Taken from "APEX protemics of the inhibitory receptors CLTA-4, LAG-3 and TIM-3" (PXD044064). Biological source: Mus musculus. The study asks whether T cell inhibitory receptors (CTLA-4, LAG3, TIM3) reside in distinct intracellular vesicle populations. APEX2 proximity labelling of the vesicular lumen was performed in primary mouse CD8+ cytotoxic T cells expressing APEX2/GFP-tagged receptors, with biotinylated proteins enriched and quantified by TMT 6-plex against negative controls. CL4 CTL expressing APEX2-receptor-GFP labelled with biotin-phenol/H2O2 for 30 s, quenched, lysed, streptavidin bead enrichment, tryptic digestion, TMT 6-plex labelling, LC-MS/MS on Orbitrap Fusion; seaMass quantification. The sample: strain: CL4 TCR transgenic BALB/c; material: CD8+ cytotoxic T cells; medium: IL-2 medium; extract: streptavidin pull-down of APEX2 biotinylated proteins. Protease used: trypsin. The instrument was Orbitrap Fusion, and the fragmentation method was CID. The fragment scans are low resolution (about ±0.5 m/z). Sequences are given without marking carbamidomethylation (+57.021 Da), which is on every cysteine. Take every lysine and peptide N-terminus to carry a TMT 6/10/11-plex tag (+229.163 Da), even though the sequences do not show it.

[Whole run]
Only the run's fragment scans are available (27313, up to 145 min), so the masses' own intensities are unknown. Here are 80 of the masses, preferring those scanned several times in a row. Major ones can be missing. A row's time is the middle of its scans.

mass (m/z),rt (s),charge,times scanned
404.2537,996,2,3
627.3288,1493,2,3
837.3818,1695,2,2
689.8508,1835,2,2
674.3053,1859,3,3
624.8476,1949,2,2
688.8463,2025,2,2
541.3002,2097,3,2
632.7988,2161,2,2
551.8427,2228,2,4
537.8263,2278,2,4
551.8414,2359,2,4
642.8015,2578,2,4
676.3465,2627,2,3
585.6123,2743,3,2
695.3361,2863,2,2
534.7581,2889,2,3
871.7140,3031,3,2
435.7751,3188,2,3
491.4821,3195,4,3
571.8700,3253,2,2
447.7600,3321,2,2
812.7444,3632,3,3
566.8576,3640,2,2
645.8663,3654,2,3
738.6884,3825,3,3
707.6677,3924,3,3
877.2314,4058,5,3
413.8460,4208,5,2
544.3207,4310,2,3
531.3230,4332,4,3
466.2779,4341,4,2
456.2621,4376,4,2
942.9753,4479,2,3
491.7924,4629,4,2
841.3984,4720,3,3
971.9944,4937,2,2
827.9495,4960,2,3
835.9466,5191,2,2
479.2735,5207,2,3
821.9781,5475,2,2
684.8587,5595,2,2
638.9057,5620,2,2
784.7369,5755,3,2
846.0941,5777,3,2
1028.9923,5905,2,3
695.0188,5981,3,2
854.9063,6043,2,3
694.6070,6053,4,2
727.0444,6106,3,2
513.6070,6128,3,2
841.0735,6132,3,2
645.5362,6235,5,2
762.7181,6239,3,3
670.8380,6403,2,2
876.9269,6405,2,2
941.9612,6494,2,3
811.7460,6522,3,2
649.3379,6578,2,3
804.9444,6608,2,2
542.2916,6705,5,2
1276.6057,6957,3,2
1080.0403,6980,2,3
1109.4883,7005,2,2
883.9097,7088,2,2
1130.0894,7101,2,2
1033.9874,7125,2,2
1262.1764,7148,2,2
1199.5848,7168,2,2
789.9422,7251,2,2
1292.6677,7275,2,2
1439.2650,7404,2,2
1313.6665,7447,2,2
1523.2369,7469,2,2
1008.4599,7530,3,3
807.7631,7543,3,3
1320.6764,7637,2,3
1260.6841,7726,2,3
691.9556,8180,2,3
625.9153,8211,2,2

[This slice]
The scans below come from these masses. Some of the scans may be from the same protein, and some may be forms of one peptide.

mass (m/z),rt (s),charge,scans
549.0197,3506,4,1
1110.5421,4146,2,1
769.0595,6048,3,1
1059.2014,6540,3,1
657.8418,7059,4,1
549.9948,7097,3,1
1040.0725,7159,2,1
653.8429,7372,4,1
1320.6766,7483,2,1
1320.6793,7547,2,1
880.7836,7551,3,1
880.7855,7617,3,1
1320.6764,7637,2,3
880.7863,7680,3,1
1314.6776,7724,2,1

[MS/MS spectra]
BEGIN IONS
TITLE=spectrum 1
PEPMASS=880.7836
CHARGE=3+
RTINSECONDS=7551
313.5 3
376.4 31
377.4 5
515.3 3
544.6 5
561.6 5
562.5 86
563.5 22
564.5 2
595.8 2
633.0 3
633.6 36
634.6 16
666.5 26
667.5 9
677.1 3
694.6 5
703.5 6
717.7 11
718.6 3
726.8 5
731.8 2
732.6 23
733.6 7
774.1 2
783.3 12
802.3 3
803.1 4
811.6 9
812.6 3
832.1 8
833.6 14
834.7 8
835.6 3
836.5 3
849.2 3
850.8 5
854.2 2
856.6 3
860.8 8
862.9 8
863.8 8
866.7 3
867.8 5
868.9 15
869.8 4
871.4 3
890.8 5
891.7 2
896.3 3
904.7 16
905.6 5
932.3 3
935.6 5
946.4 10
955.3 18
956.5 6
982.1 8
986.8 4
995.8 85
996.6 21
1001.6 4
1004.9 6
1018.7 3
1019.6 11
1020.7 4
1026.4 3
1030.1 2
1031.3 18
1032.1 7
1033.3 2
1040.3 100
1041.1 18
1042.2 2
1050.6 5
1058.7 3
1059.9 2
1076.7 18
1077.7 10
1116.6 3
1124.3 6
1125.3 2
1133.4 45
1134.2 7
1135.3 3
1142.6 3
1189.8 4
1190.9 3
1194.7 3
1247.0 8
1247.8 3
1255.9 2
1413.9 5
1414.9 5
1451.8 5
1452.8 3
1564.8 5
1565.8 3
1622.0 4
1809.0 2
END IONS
Shortlist:
1. YDSAPATDGSGT[Formyl]ALGWTVAWK (toss-up)
2. YDSAPATDGS[Formyl]GTALGWTVAWK (long shot)
Too few site-determining ions to place the modification firmly.
From: Streptavidin (P22629, Streptomyces avidinii), a common contaminant, if the peptide is right
What each peak is (top candidate): [(376.4, "y1 +K"), (562.5, "y2 +W"), (633.6, "y3 +A"), (732.6, "y4 +V"), (833.6, "y5 +T"), (1019.6, "y6 +W"), (1076.7, "y7 +G"), (1189.8, "y8 +L"), (666.5, "b4"), (935.6, "b7 +PAT"), (1050.6, "b8 +D"), (1194.7, "b10 +GS"), (1451.8, "b13 +GT[Formyl]A"), (1564.8, "b14 +L"), (783.3, "b14(2+)"), (1622.0, "b15 +G"), (811.6, "b15(2+)"), (904.7, "b16(2+) +W"), (955.3, "b17(2+) +T"), (1040.3, "b19(2+) +VA"), (1133.4, "b20(2+) +W"), (717.7, "b13-18(2+)"), (995.8, "b18-18(2+)"), (1031.3, "b19-18(2+)"), (377.4, "y1 13C"), (563.5, "y2 13C"), (634.6, "y3 13C"), (667.5, "b4 13C"), (733.6, "y4 13C"), (1020.7, "y6 13C"), (1077.7, "y7 13C"), (1190.9, "y8 13C"), (1452.8, "b13 13C"), (1565.8, "b14 13C")]

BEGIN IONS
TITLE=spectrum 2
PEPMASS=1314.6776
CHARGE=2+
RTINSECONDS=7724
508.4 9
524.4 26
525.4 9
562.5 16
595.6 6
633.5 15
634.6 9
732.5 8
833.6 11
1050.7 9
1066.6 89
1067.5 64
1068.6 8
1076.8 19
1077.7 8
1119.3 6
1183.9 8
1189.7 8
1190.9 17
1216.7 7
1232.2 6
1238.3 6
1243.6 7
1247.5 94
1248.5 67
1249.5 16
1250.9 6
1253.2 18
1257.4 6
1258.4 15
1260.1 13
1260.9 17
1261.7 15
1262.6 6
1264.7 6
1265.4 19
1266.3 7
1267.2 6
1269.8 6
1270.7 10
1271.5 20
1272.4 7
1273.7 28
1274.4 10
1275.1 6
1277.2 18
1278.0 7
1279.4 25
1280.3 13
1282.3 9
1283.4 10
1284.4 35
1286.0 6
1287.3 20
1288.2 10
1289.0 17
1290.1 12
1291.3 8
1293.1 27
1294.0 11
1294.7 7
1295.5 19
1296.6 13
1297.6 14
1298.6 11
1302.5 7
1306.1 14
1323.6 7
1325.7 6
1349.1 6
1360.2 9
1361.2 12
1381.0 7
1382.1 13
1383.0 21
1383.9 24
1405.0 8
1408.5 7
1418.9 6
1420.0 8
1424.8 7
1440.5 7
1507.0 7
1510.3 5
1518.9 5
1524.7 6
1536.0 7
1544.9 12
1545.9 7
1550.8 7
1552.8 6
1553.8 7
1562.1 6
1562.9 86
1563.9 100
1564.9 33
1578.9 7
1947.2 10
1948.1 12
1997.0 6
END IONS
Shortlist:
1. YDSAP[Oxidation]ATDGSGTALGWTVAWK (toss-up)
From: Streptavidin (P22629, Streptomyces avidinii), a common contaminant, if the peptide is right
What each peak is: [(562.5, "y2 +WK"), (633.5, "y3 +A"), (732.5, "y4 +V"), (833.6, "y5 +T"), (1076.8, "y7 +GW"), (1189.7, "y8 +L"), (1260.9, "y9 +A"), (1418.9, "y11 +GT"), (1562.9, "y13 +GS"), (508.4, "b2 +YD"), (1066.6, "b8"), (1552.8, "b14"), (1544.9, "y13-18"), (1306.1, "p-18(2+)"), (1067.5, "b8 13C"), (1077.7, "y7 13C"), (1261.7, "y9 13C"), (1553.8, "b14 13C"), (1563.9, "y13 13C")]

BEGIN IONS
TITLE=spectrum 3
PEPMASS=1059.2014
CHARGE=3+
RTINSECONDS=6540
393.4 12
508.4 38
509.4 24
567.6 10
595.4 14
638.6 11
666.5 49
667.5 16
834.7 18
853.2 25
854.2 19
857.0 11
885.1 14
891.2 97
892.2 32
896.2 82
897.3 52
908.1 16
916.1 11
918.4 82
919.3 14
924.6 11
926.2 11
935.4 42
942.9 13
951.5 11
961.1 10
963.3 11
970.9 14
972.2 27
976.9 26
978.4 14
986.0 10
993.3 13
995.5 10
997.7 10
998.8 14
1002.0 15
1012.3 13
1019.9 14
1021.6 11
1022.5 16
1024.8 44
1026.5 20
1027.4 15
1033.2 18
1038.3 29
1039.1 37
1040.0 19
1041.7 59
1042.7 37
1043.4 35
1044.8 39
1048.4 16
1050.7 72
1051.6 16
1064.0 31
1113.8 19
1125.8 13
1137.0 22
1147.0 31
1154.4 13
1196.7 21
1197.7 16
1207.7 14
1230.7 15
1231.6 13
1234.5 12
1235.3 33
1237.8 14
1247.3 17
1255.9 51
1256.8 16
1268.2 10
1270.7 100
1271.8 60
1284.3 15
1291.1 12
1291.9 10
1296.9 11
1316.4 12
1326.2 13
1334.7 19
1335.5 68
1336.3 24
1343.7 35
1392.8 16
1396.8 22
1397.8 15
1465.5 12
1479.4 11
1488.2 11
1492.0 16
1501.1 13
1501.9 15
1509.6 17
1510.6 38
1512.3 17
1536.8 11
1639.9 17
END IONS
Shortlist:
1. YDSAPATDGSGTALGWTVAW[Oxidation]KNNYR (likely)
From: Streptavidin (P22629, Streptomyces avidinii), a common contaminant, if the peptide is right
What each peak is: [(1125.8, "y6"), (1196.7, "y7 +A"), (1396.8, "y9 +TV"), (1639.9, "y11 +GW"), (963.3, "y14(2+) +TAL"), (1064.0, "y17(2+) +GSG"), (1255.9, "y21(2+)"), (393.4, "b1 +Y"), (508.4, "b2 +D"), (595.4, "b3 +S"), (666.5, "b4 +A"), (834.7, "b6 +PA"), (935.4, "b7 +T"), (1050.7, "b8 +D"), (1536.8, "b14"), (1026.5, "b19(2+) or y16-18(2+)"), (1334.7, "y23(2+) or b12-18"), (667.5, "b4 13C"), (1051.6, "b8 13C"), (1197.7, "y7 13C"), (1397.8, "y9 13C")]

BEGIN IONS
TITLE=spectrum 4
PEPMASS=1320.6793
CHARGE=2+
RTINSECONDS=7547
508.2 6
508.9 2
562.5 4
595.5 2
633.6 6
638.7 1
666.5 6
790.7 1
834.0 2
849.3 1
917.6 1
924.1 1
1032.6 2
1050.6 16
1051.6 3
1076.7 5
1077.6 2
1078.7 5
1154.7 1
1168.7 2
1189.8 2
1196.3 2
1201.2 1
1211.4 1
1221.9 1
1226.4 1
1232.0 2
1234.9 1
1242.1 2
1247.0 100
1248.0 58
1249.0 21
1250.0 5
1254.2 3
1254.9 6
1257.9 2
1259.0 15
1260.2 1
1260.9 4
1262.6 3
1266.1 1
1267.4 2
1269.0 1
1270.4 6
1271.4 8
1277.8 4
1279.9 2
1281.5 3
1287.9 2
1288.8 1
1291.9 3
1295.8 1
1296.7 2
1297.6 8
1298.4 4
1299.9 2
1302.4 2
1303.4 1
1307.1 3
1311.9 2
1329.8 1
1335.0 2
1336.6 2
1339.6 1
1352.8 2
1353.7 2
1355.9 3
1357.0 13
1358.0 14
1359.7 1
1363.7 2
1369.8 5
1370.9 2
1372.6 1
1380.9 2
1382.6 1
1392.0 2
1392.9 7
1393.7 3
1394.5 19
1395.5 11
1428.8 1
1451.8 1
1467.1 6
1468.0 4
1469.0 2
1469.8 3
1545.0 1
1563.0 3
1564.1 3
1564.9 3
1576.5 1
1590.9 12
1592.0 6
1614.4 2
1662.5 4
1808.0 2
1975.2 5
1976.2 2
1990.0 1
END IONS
Shortlist:
1. YDSAPATDGSGT[Formyl]ALGWTVAWK (long shot)
2. YDSAPATDGS[Formyl]GTALGWTVAWK (long shot)
Too few site-determining ions to place the modification firmly.
From: Streptavidin (P22629, Streptomyces avidinii), a common contaminant, if the peptide is right
What each peak is (top candidate): [(562.5, "y2 +WK"), (633.6, "y3 +A"), (1076.7, "y7"), (1260.9, "y9 +AL"), (1590.9, "y13"), (1975.2, "y17"), (508.2, "b2 +YD"), (595.5, "b3 +S"), (666.5, "b4 +A"), (1050.6, "b8"), (1032.6, "b8-18"), (1051.6, "b8 13C"), (1077.6, "y7 13C"), (1592.0, "y13 13C"), (1976.2, "y17 13C")]

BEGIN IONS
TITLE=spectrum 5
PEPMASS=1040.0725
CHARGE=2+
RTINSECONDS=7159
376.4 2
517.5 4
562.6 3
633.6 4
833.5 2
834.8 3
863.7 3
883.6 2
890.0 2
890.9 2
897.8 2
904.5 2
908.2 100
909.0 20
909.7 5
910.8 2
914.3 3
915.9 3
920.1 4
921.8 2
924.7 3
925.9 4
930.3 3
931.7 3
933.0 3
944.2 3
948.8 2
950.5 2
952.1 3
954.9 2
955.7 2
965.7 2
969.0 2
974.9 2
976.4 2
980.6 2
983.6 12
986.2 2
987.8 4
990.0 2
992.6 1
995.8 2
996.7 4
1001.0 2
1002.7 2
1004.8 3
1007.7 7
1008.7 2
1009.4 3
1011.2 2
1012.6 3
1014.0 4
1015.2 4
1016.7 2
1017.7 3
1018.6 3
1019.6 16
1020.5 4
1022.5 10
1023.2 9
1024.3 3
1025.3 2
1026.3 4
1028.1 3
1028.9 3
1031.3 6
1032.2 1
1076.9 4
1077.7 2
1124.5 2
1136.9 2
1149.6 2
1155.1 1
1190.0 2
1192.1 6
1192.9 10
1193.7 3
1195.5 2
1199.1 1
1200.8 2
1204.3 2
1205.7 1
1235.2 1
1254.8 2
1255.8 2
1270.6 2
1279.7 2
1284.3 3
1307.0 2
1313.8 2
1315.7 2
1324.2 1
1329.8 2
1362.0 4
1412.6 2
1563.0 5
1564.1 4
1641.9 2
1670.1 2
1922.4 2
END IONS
Shortlist:
1. ATDGSGTALGWTVAWK (toss-up)
From: Streptavidin (P22629, Streptomyces avidinii), a common contaminant, if the peptide is right
What each peak is: [(376.4, "y1 +K"), (562.6, "y2 +W"), (833.5, "y5 +TVA"), (1019.6, "y6 +W"), (1076.9, "y7 +G"), (1362.0, "y10 +TAL"), (1563.0, "y13 +GSG"), (517.5, "b3 +ATD"), (1002.7, "y6-17"), (1031.3, "p-18(2+)"), (1020.5, "y6 13C"), (1077.7, "y7 13C"), (1564.1, "y13 13C")]

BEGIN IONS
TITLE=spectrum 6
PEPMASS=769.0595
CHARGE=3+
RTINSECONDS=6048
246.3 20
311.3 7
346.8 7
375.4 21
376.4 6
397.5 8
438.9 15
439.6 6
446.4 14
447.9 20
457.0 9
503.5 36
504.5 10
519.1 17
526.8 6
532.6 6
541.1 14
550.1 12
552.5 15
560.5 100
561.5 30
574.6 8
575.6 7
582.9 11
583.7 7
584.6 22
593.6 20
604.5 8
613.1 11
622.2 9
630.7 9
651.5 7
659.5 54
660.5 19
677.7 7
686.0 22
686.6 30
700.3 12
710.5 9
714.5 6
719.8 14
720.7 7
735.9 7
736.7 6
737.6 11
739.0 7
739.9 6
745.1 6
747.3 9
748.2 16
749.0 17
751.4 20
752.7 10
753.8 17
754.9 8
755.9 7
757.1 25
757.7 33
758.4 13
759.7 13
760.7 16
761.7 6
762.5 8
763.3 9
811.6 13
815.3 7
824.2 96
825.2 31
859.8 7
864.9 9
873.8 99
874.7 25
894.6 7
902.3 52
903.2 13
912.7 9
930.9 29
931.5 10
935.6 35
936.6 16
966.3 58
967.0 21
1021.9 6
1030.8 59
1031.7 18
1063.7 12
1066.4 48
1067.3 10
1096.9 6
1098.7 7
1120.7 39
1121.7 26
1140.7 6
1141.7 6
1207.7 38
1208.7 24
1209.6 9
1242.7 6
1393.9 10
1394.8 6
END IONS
Shortlist:
1. NAHSATTWSGQYVGGAEARI (toss-up)
From: Streptavidin (P22629, Streptomyces avidinii), a common contaminant, if the peptide is right
What each peak is: [(935.6, "y9"), (1063.7, "y10 +Q"), (532.6, "y10(2+)"), (1120.7, "y11 +G"), (1207.7, "y12 +S"), (604.5, "y12(2+)"), (1393.9, "y13 +W"), (748.2, "y14(2+) +T"), (552.5, "b3 +NAH"), (710.5, "b5 +SA"), (811.6, "b6 +T"), (912.7, "b7 +T"), (457.0, "b7(2+)"), (1098.7, "b8 +W"), (550.1, "b8(2+)"), (593.6, "b9(2+) +S"), (1242.7, "b10 +G"), (686.0, "b11(2+) +Q"), (873.8, "b15(2+)"), (739.0, "y14-18(2+)"), (894.6, "b7-18"), (613.1, "b10-18(2+)"), (763.3, "p-18(3+)"), (936.6, "y9 13C"), (1121.7, "y11 13C"), (1208.7, "y12 13C"), (1394.8, "y13 13C")]

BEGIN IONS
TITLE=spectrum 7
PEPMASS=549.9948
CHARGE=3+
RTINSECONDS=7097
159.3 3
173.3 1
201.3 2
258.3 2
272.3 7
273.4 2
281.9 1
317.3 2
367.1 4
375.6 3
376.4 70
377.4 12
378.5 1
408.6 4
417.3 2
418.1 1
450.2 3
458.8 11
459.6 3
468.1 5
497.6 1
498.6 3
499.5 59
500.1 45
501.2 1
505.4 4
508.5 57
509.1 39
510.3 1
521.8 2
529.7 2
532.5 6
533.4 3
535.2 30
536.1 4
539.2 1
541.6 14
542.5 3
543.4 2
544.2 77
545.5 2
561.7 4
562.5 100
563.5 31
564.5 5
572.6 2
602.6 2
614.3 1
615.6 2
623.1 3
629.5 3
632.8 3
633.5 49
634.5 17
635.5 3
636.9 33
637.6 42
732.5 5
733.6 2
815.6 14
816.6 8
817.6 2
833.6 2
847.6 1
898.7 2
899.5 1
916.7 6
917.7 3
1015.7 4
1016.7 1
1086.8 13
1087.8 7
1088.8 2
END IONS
Shortlist:
1. GTALGWTVAWK (near certain)
From: Streptavidin (P22629, Streptomyces avidinii), a common contaminant
What each peak is: [(376.4, "y1 +K"), (562.5, "y2 +W"), (633.5, "y3 +A"), (732.5, "y4 +V"), (833.6, "y5 +T"), (629.5, "b5"), (815.6, "b6 +W"), (916.7, "b7 +T"), (458.8, "b7(2+)"), (1015.7, "b8 +V"), (508.5, "b8(2+)"), (1086.8, "b9 +A"), (636.9, "b10(2+) +W"), (898.7, "b7-18"), (499.5, "b8-18(2+)"), (535.2, "b9-18(2+)"), (159.3, "immonium W"), (377.4, "y1 13C"), (563.5, "y2 13C"), (634.5, "y3 13C"), (733.6, "y4 13C"), (816.6, "b6 13C"), (899.5, "b7-18 13C"), (917.7, "b7 13C"), (1016.7, "b8 13C"), (1087.8, "b9 13C")]

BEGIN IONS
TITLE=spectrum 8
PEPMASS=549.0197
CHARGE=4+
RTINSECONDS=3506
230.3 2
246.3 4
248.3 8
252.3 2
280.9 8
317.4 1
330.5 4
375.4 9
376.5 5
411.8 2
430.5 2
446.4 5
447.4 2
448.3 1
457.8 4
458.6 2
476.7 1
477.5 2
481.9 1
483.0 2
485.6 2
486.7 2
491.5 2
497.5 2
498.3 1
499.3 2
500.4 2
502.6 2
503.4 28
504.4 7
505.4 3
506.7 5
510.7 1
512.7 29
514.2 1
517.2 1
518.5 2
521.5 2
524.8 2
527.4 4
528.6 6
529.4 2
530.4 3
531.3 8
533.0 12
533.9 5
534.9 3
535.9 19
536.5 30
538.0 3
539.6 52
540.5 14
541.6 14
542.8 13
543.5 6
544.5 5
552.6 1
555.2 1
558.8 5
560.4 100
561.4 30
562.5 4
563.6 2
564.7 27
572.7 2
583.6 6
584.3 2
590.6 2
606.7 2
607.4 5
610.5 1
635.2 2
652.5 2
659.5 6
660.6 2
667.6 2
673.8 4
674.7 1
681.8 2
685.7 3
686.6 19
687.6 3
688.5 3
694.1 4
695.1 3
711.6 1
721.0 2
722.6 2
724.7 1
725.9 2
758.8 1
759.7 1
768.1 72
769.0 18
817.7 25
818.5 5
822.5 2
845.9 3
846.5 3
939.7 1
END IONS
Shortlist:
1. N[Deamidated]AHSATTWSGQYVGGAEAR (very likely)
From: Streptavidin (P22629, Streptomyces avidinii), a common contaminant
What each peak is: [(246.3, "y2 +AR"), (375.4, "y3 +E"), (446.4, "y4 +A"), (503.4, "y5 +G"), (560.4, "y6 +G"), (659.5, "y7 +V"), (686.6, "b11(2+)"), (768.1, "b12(2+) +Y"), (817.7, "b13(2+) +V"), (536.5, "b3-17"), (447.4, "y4 13C"), (561.4, "y6 13C"), (660.6, "y7 13C")]

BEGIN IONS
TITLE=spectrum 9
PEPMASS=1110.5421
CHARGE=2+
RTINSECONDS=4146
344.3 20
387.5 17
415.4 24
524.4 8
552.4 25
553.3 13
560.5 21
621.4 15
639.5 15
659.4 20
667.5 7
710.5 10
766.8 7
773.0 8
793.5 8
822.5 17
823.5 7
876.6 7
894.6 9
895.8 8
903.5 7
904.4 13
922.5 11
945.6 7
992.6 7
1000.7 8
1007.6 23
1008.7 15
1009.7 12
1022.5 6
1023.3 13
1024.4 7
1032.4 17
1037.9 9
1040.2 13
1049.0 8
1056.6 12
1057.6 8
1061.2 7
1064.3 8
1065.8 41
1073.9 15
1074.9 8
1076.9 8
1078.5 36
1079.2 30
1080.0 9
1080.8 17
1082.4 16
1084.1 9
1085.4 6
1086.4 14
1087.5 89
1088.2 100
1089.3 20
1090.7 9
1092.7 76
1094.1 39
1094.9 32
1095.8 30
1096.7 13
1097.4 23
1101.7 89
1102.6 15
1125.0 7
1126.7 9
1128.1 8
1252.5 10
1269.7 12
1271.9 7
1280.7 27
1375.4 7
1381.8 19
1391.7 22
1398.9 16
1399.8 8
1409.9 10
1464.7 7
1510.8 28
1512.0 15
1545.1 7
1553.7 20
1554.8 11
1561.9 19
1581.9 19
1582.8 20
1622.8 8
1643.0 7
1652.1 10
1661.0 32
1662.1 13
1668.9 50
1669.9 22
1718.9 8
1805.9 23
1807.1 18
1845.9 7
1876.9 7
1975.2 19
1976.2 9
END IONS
Shortlist:
1. NAHSATT[Formyl]WSGQYVGGAEAR (likely)
2. NAHSAT[Formyl]TWSGQYVGGAEAR (long shot)
Too few site-determining ions to place the modification firmly.
From: Streptavidin (P22629, Streptomyces avidinii), a common contaminant
What each peak is (top candidate): [(560.5, "y6"), (659.4, "y7 +V"), (822.5, "y8 +Y"), (1007.6, "y10 +GQ"), (1280.7, "y12 +WS"), (1510.8, "y14 +TT[Formyl]"), (1581.9, "y15 +A"), (1668.9, "y16 +S"), (1805.9, "y17 +H"), (903.5, "y17(2+)"), (1876.9, "y18 +A"), (344.3, "b1 +N"), (415.4, "b2 +A"), (552.4, "b3 +H"), (639.5, "b4 +S"), (710.5, "b5 +A"), (1126.7, "b8 +TT[Formyl]W"), (1398.9, "b11 +SGQ"), (1561.9, "b12 +Y"), (1661.0, "b13 +V"), (1845.9, "b16 +GGA"), (1975.2, "b17 +E"), (1391.7, "y13-18"), (621.4, "b4-18"), (793.5, "b6-18"), (922.5, "b7-18"), (1381.8, "b11-17"), (1643.0, "b13-18"), (387.5, "a2"), (524.4, "a3"), (1101.7, "p-18(2+)"), (823.5, "y8 13C"), (1008.7, "y10 13C"), (1399.8, "b11 13C"), (1512.0, "y14 13C"), (1582.8, "y15 13C"), (1662.1, "b13 13C"), (1669.9, "y16 13C"), (1976.2, "b17 13C")]

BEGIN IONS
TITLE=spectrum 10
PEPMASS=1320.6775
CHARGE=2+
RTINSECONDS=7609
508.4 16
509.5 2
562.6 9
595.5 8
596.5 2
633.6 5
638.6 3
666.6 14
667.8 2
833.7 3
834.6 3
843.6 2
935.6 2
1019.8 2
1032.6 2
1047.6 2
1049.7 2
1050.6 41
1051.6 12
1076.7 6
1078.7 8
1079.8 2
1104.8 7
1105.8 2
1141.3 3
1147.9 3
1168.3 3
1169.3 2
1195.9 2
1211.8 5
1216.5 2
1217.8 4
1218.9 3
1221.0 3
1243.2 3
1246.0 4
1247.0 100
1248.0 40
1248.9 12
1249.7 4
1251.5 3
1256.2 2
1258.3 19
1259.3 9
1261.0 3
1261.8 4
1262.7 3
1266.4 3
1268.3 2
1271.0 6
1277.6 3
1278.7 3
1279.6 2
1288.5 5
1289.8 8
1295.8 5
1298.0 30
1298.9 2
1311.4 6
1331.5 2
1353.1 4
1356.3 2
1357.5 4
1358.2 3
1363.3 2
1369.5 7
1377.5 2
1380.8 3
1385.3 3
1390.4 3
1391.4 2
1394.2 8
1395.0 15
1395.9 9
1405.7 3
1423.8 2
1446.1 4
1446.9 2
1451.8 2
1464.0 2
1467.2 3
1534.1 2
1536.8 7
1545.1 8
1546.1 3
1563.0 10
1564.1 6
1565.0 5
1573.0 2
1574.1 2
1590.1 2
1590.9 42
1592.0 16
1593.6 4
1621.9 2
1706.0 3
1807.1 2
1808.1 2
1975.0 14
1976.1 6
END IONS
Shortlist: no peptide assigned

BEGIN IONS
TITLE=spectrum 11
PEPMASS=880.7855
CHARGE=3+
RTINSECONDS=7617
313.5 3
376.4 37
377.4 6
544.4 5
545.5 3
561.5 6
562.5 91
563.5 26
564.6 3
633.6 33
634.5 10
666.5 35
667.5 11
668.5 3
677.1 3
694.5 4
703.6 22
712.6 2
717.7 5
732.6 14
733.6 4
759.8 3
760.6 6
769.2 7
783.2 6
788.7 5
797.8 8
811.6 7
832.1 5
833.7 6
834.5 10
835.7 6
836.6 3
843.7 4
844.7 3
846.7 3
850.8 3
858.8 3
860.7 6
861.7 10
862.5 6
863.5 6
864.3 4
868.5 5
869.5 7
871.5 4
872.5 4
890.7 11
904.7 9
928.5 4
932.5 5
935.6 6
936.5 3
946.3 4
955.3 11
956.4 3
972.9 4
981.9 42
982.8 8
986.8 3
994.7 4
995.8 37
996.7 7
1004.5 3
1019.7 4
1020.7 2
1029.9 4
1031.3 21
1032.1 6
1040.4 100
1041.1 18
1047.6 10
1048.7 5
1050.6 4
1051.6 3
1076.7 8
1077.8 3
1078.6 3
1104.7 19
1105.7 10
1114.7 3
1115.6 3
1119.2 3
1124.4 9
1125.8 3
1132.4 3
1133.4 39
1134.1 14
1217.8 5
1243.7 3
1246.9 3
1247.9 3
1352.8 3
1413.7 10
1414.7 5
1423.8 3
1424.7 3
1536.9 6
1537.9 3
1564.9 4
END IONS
Against scan 7, the neutral mass is about 992.37 Da heavier. Shared peaks include that scan's y1, y2, y3 and y4. Shifted by that mass, divided by the ion's charge: scan 7's b7(2+) to 955.3 (b17(2+) here), b10(2+) to 1133.4 (b20(2+) here).
Shortlist:
1. YDSAPATDGSGTALGWT[Formyl]VAWK (very likely)
From: Streptavidin (P22629, Streptomyces avidinii), a common contaminant
What each peak is: [(376.4, "y1 +K"), (562.5, "y2 +W"), (633.6, "y3 +A"), (732.6, "y4 +V"), (861.7, "y5 +T[Formyl]"), (1047.6, "y6 +W"), (1104.7, "y7 +G"), (1217.8, "y8 +L"), (666.5, "b4"), (834.5, "b6 +PA"), (935.6, "b7 +T"), (1050.6, "b8 +D"), (1352.8, "b12"), (1423.8, "b13 +A"), (1536.9, "b14 +L"), (797.8, "b15(2+) +G"), (890.7, "b16(2+) +W"), (955.3, "b17(2+) +T[Formyl]"), (1040.4, "b19(2+) +VA"), (1133.4, "b20(2+) +W"), (703.6, "b13-18(2+)"), (995.8, "b18-18(2+)"), (1031.3, "b19-18(2+)"), (1124.4, "b20-18(2+) or y20(2+)"), (377.4, "y1 13C"), (563.5, "y2 13C"), (634.5, "y3 13C"), (667.5, "b4 13C"), (733.6, "y4 13C"), (835.7, "b6 13C"), (862.5, "y5 13C"), (936.5, "b7 13C"), (1048.7, "y6 13C"), (1051.6, "b8 13C"), (1105.7, "y7 13C"), (1424.7, "b13 13C"), (1537.9, "b14 13C")]

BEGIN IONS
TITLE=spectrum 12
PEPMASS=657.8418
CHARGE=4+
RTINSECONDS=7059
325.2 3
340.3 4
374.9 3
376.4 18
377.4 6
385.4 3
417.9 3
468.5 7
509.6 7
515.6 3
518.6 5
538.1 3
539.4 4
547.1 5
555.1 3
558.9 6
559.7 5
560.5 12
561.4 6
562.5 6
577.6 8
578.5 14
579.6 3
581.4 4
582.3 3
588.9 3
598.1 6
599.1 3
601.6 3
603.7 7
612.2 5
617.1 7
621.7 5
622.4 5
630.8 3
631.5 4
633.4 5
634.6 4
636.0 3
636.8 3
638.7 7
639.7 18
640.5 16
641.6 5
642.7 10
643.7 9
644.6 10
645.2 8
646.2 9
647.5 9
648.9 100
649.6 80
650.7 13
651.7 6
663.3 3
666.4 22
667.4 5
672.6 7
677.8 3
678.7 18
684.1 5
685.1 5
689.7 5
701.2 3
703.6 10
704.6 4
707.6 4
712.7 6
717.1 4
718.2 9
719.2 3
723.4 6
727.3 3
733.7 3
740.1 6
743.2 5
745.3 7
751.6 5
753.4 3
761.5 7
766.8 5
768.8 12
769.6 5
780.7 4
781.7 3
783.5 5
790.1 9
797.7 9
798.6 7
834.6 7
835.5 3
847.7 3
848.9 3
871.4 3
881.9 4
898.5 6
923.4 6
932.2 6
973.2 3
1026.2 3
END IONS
Relative to scan 11, this peptide measures about 12.00 Da lighter. Recurring here: scan 11's b4, b6, b15(2+) and y1.
Shortlist:
1. YDSAPATDGSGTALGWTVAW[Oxidation]K (likely)
From: Streptavidin (P22629, Streptomyces avidinii), a common contaminant, if the peptide is right
What each peak is: [(376.4, "y1 +K"), (578.5, "y2 +W[Oxidation]"), (649.6, "y3 +A"), (718.2, "y11(2+)"), (790.1, "y13(2+) +GS"), (666.4, "b4"), (834.6, "b6 +PA"), (797.7, "b15(2+)"), (560.5, "y2-18"), (703.6, "b13-18(2+)"), (377.4, "y1 13C"), (579.6, "y2 13C"), (650.7, "y3 13C"), (667.4, "b4 13C"), (835.5, "b6 13C")]

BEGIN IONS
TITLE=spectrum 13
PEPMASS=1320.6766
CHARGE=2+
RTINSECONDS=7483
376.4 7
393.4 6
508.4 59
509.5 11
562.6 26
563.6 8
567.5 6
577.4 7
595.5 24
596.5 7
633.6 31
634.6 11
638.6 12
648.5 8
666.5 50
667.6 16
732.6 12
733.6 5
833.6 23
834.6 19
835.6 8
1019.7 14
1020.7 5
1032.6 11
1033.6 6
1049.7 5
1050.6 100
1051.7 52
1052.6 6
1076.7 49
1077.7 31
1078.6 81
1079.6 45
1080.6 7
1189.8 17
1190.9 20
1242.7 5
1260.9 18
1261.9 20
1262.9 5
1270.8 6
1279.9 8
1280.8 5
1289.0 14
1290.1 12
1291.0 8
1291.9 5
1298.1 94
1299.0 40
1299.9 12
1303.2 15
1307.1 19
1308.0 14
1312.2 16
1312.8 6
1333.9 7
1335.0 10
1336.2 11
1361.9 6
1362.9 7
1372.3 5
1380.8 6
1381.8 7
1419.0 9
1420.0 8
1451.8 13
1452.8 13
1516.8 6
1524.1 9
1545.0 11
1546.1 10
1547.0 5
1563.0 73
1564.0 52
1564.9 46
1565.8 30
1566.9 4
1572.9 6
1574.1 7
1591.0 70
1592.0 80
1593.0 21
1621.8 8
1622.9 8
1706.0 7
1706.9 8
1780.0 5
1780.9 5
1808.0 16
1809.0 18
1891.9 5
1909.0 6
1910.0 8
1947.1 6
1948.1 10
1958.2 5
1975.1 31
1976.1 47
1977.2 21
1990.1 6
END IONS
The same neutral mass as scan 11, at another charge, but 2 min earlier. A modification may sit on another residue here, which would move the fragments between the two sites. Recurring here: that scan's b4, b6, b8, y1, y2, y3 and y4.
Shortlist:
1. YDSAPATDGS[Formyl]GTALGWTVAWK (very likely)
From: Streptavidin (P22629, Streptomyces avidinii), a common contaminant
What each peak is: [(376.4, "y1 +K"), (562.6, "y2 +W"), (633.6, "y3 +A"), (732.6, "y4 +V"), (833.6, "y5 +T"), (1019.7, "y6 +W"), (1076.7, "y7 +G"), (1189.8, "y8 +L"), (1260.9, "y9 +A"), (1361.9, "y10 +T"), (1419.0, "y11 +G"), (1591.0, "y13 +GS[Formyl]"), (1706.0, "y14 +D"), (1975.1, "y17 +PAT"), (393.4, "b1 +Y"), (508.4, "b2 +D"), (595.5, "b3 +S"), (666.5, "b4 +A"), (834.6, "b6 +PA"), (1050.6, "b8 +TD"), (1380.8, "b12"), (1451.8, "b13 +A"), (1621.8, "b15 +LG"), (1808.0, "b16 +W"), (1909.0, "b17 +T"), (1572.9, "y13-18"), (1574.1, "y13-17"), (1958.2, "y17-17"), (577.4, "b3-18"), (648.5, "b4-18"), (1032.6, "b8-18"), (1990.1, "b18-18"), (567.5, "a3"), (1780.0, "a16"), (509.5, "b2 13C"), (563.6, "y2 13C"), (596.5, "b3 13C"), (634.6, "y3 13C"), (667.6, "b4 13C"), (733.6, "y4 13C"), (835.6, "b6 13C"), (1020.7, "y6 13C"), (1051.7, "b8 13C"), (1077.7, "y7 13C"), (1420.0, "y11 13C"), (1452.8, "b13 13C"), (1592.0, "y13 13C"), (1622.9, "b15 13C"), (1706.9, "y14 13C"), (1809.0, "b16 13C"), (1910.0, "b17 13C"), (1976.1, "y17 13C")]

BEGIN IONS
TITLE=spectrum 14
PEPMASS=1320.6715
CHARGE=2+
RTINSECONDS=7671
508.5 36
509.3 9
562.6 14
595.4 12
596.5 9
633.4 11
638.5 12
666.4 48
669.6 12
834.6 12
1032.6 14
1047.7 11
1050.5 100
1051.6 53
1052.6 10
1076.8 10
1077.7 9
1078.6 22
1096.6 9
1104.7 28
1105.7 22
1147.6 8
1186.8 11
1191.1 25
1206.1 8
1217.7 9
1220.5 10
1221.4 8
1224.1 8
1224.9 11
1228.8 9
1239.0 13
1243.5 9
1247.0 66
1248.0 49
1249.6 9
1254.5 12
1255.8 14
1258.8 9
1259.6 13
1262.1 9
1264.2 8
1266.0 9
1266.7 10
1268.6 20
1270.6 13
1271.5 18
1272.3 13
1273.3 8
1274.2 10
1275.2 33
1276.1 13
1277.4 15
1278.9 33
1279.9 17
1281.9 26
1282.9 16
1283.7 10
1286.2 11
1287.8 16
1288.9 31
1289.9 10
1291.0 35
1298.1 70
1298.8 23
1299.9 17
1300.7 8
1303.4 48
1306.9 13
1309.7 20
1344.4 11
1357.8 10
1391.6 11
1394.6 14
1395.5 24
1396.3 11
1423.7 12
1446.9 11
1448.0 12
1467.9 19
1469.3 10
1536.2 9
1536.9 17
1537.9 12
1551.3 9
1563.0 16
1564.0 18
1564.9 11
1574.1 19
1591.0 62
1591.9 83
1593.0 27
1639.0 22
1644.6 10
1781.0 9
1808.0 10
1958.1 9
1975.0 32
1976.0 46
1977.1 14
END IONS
The same neutral mass as scan 11, at another charge. The peaks in common include scan 11's b8, b13, b14, y2, y3, y6, y7 and y8.
Shortlist:
1. YDSAPATDGSGTALGWT[Formyl]VAWK (likely)
From: Streptavidin (P22629, Streptomyces avidinii), a common contaminant, if the peptide is right
What each peak is: [(562.6, "y2 +WK"), (633.4, "y3 +A"), (1047.7, "y6 +WT[Formyl]V"), (1104.7, "y7 +G"), (1217.7, "y8 +L"), (1288.9, "y9 +A"), (1446.9, "y11 +GT"), (1591.0, "y13 +GS"), (1975.0, "y17"), (508.5, "b2 +YD"), (595.4, "b3 +S"), (666.4, "b4 +A"), (834.6, "b6 +PA"), (1050.5, "b8 +TD"), (1423.7, "b13"), (1536.9, "b14 +L"), (1958.1, "y17-17"), (1032.6, "b8-18"), (638.5, "a4"), (1051.6, "b8 13C"), (1105.7, "y7 13C"), (1289.9, "y9 13C"), (1448.0, "y11 13C"), (1537.9, "b14 13C"), (1976.0, "y17 13C")]

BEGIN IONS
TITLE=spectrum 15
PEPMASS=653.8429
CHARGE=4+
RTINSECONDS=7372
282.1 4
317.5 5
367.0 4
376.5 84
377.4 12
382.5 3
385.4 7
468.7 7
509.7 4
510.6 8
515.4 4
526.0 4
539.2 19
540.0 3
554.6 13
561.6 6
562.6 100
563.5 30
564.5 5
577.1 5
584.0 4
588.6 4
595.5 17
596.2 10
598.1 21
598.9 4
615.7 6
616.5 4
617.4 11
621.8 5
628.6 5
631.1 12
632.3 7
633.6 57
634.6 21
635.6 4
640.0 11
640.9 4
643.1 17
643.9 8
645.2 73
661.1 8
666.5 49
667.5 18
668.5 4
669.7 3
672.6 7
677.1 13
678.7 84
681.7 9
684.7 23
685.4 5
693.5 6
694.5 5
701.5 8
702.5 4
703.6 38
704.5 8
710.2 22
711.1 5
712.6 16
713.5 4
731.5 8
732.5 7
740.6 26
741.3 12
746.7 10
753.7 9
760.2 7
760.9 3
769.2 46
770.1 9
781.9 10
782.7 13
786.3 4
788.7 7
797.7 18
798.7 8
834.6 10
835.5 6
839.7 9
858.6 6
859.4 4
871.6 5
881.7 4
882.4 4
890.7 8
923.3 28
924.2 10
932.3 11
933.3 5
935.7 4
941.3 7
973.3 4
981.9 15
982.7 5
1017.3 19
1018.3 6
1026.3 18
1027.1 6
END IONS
Relative to scan 11, this peptide measures about 27.99 Da lighter. Recurring here: scan 11's b4, b6, b15(2+), y1, y2 and y3. Moved by the same mass, divided by the ion's charge: scan 11's b19(2+) to 1026.3.
Shortlist:
1. YDSAPATDGSGTALGWTVAWK (near certain)
From: Streptavidin (P22629, Streptomyces avidinii), a common contaminant
What each peak is: [(376.5, "y1 +K"), (562.6, "y2 +W"), (633.6, "y3 +A"), (510.6, "y6(2+) +WTV"), (539.2, "y7(2+) +G"), (631.1, "y9(2+) +AL"), (681.7, "y10(2+) +T"), (710.2, "y11(2+) +G"), (753.7, "y12(2+) +S"), (839.7, "y14(2+) +DG"), (666.5, "b4"), (834.6, "b6 +PA"), (598.1, "b10(2+)"), (677.1, "b12(2+) +GT"), (712.6, "b13(2+) +A"), (769.2, "b14(2+) +L"), (797.7, "b15(2+) +G"), (1026.3, "b19(2+)"), (617.4, "b11-18(2+)"), (703.6, "b13-18(2+)"), (932.3, "b17-18(2+)"), (981.9, "b18-18(2+)"), (1017.3, "b19-18(2+)"), (595.5, "b3 or y8(2+)"), (377.4, "y1 13C"), (563.5, "y2 13C"), (634.6, "y3 13C"), (667.5, "b4 13C"), (835.5, "b6 13C")]

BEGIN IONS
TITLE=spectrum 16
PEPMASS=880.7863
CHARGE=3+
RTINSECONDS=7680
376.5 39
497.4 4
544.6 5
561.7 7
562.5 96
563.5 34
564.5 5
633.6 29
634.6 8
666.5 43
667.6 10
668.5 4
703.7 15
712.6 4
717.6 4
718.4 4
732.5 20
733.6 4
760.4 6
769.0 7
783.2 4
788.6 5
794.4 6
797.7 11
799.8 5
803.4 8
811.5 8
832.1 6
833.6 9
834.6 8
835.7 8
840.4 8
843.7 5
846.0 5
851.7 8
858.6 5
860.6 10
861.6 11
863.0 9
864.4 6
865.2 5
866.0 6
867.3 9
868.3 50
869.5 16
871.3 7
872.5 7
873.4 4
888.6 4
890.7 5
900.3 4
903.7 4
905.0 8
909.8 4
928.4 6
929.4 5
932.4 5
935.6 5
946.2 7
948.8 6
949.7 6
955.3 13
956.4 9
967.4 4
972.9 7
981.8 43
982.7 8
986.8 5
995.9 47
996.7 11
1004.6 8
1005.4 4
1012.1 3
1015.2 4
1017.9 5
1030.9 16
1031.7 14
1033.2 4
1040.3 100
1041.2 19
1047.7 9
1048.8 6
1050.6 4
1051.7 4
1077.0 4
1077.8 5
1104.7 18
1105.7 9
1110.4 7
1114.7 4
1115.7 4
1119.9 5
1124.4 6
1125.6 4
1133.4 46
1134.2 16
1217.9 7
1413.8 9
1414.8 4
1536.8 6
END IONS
Same neutral mass as scan 13, in a different charge state, but 3 min later. A modification may sit on another residue here, which would move the fragments between the two sites. Shared peaks include scan 13's b4, b8, y1, y2, y3 and y4.
Shortlist:
1. YDSAPATDGSGTALGWT[Formyl]VAWK (very likely)
From: Streptavidin (P22629, Streptomyces avidinii), a common contaminant
What each peak is: [(376.5, "y1 +K"), (562.5, "y2 +W"), (633.6, "y3 +A"), (732.5, "y4 +V"), (861.6, "y5 +T[Formyl]"), (1047.7, "y6 +W"), (1104.7, "y7 +G"), (1217.9, "y8 +L"), (666.5, "b4"), (935.6, "b7 +PAT"), (1050.6, "b8 +D"), (1536.8, "b14"), (769.0, "b14(2+)"), (797.7, "b15(2+) +G"), (955.3, "b17(2+) +WT[Formyl]"), (1004.6, "b18(2+) +V"), (1040.3, "b19(2+) +A"), (1133.4, "b20(2+) +W"), (703.7, "b13-18(2+)"), (995.9, "b18-18(2+)"), (563.5, "y2 13C"), (634.6, "y3 13C"), (667.6, "b4 13C"), (733.6, "y4 13C"), (1048.8, "y6 13C"), (1105.7, "y7 13C")]

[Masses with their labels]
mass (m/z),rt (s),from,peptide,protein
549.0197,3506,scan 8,N[Deamidated]AHSATTWSGQYVGGAEAR,"Streptavidin (P22629) of Streptomyces avidinii, a contaminant"
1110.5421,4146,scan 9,NAHSATT[Formyl]WSGQYVGGAEAR (site uncertain),"Streptavidin (P22629) of Streptomyces avidinii, a contaminant"
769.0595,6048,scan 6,NAHSATTWSGQYVGGAEARI (only a guess),"Streptavidin (P22629) of Streptomyces avidinii, a contaminant, if the peptide is right"
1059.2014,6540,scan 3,YDSAPATDGSGTALGWTVAW[Oxidation]KNNYR (uncertain),"Streptavidin (P22629) of Streptomyces avidinii, a contaminant, if the peptide is right"
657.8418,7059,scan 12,YDSAPATDGSGTALGWTVAW[Oxidation]K (uncertain),"Streptavidin (P22629) of Streptomyces avidinii, a contaminant, if the peptide is right"
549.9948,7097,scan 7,GTALGWTVAWK,"Streptavidin (P22629) of Streptomyces avidinii, a contaminant"
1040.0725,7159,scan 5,ATDGSGTALGWTVAWK (uncertain),"Streptavidin (P22629) of Streptomyces avidinii, a contaminant, if the peptide is right"
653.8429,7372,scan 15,YDSAPATDGSGTALGWTVAWK,"Streptavidin (P22629) of Streptomyces avidinii, a contaminant"
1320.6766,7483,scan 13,YDSAPATDGS[Formyl]GTALGWTVAWK,"Streptavidin (P22629) of Streptomyces avidinii, a contaminant"
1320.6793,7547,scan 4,YDSAPATDGSGT[Formyl]ALGWTVAWK (only a guess),"Streptavidin (P22629) of Streptomyces avidinii, a contaminant, if the peptide is right"
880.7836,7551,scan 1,YDSAPATDGSGT[Formyl]ALGWTVAWK (uncertain),"Streptavidin (P22629) of Streptomyces avidinii, a contaminant, if the peptide is right"
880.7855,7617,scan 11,YDSAPATDGSGTALGWT[Formyl]VAWK,"Streptavidin (P22629) of Streptomyces avidinii, a contaminant"
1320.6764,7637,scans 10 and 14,YDSAPATDGSGTALGWT[Formyl]VAWK (uncertain),"Streptavidin (P22629) of Streptomyces avidinii, a contaminant, if the peptide is right"
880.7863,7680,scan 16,YDSAPATDGSGTALGWT[Formyl]VAWK,"Streptavidin (P22629) of Streptomyces avidinii, a contaminant"
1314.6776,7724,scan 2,YDSAP[Oxidation]ATDGSGTALGWTVAWK (uncertain),"Streptavidin (P22629) of Streptomyces avidinii, a contaminant, if the peptide is right"

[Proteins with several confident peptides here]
- Scans 7, 8, 9, 11, 13, 15 and 16: 3 peptides of Streptavidin (P22629, Streptomyces avidinii), a common contaminant. These scans cover residues 84-104 and 109-127 of its 183 residues. Scans 1, 2, 3, 4, 5, 6, 12 and 14 may belong here too.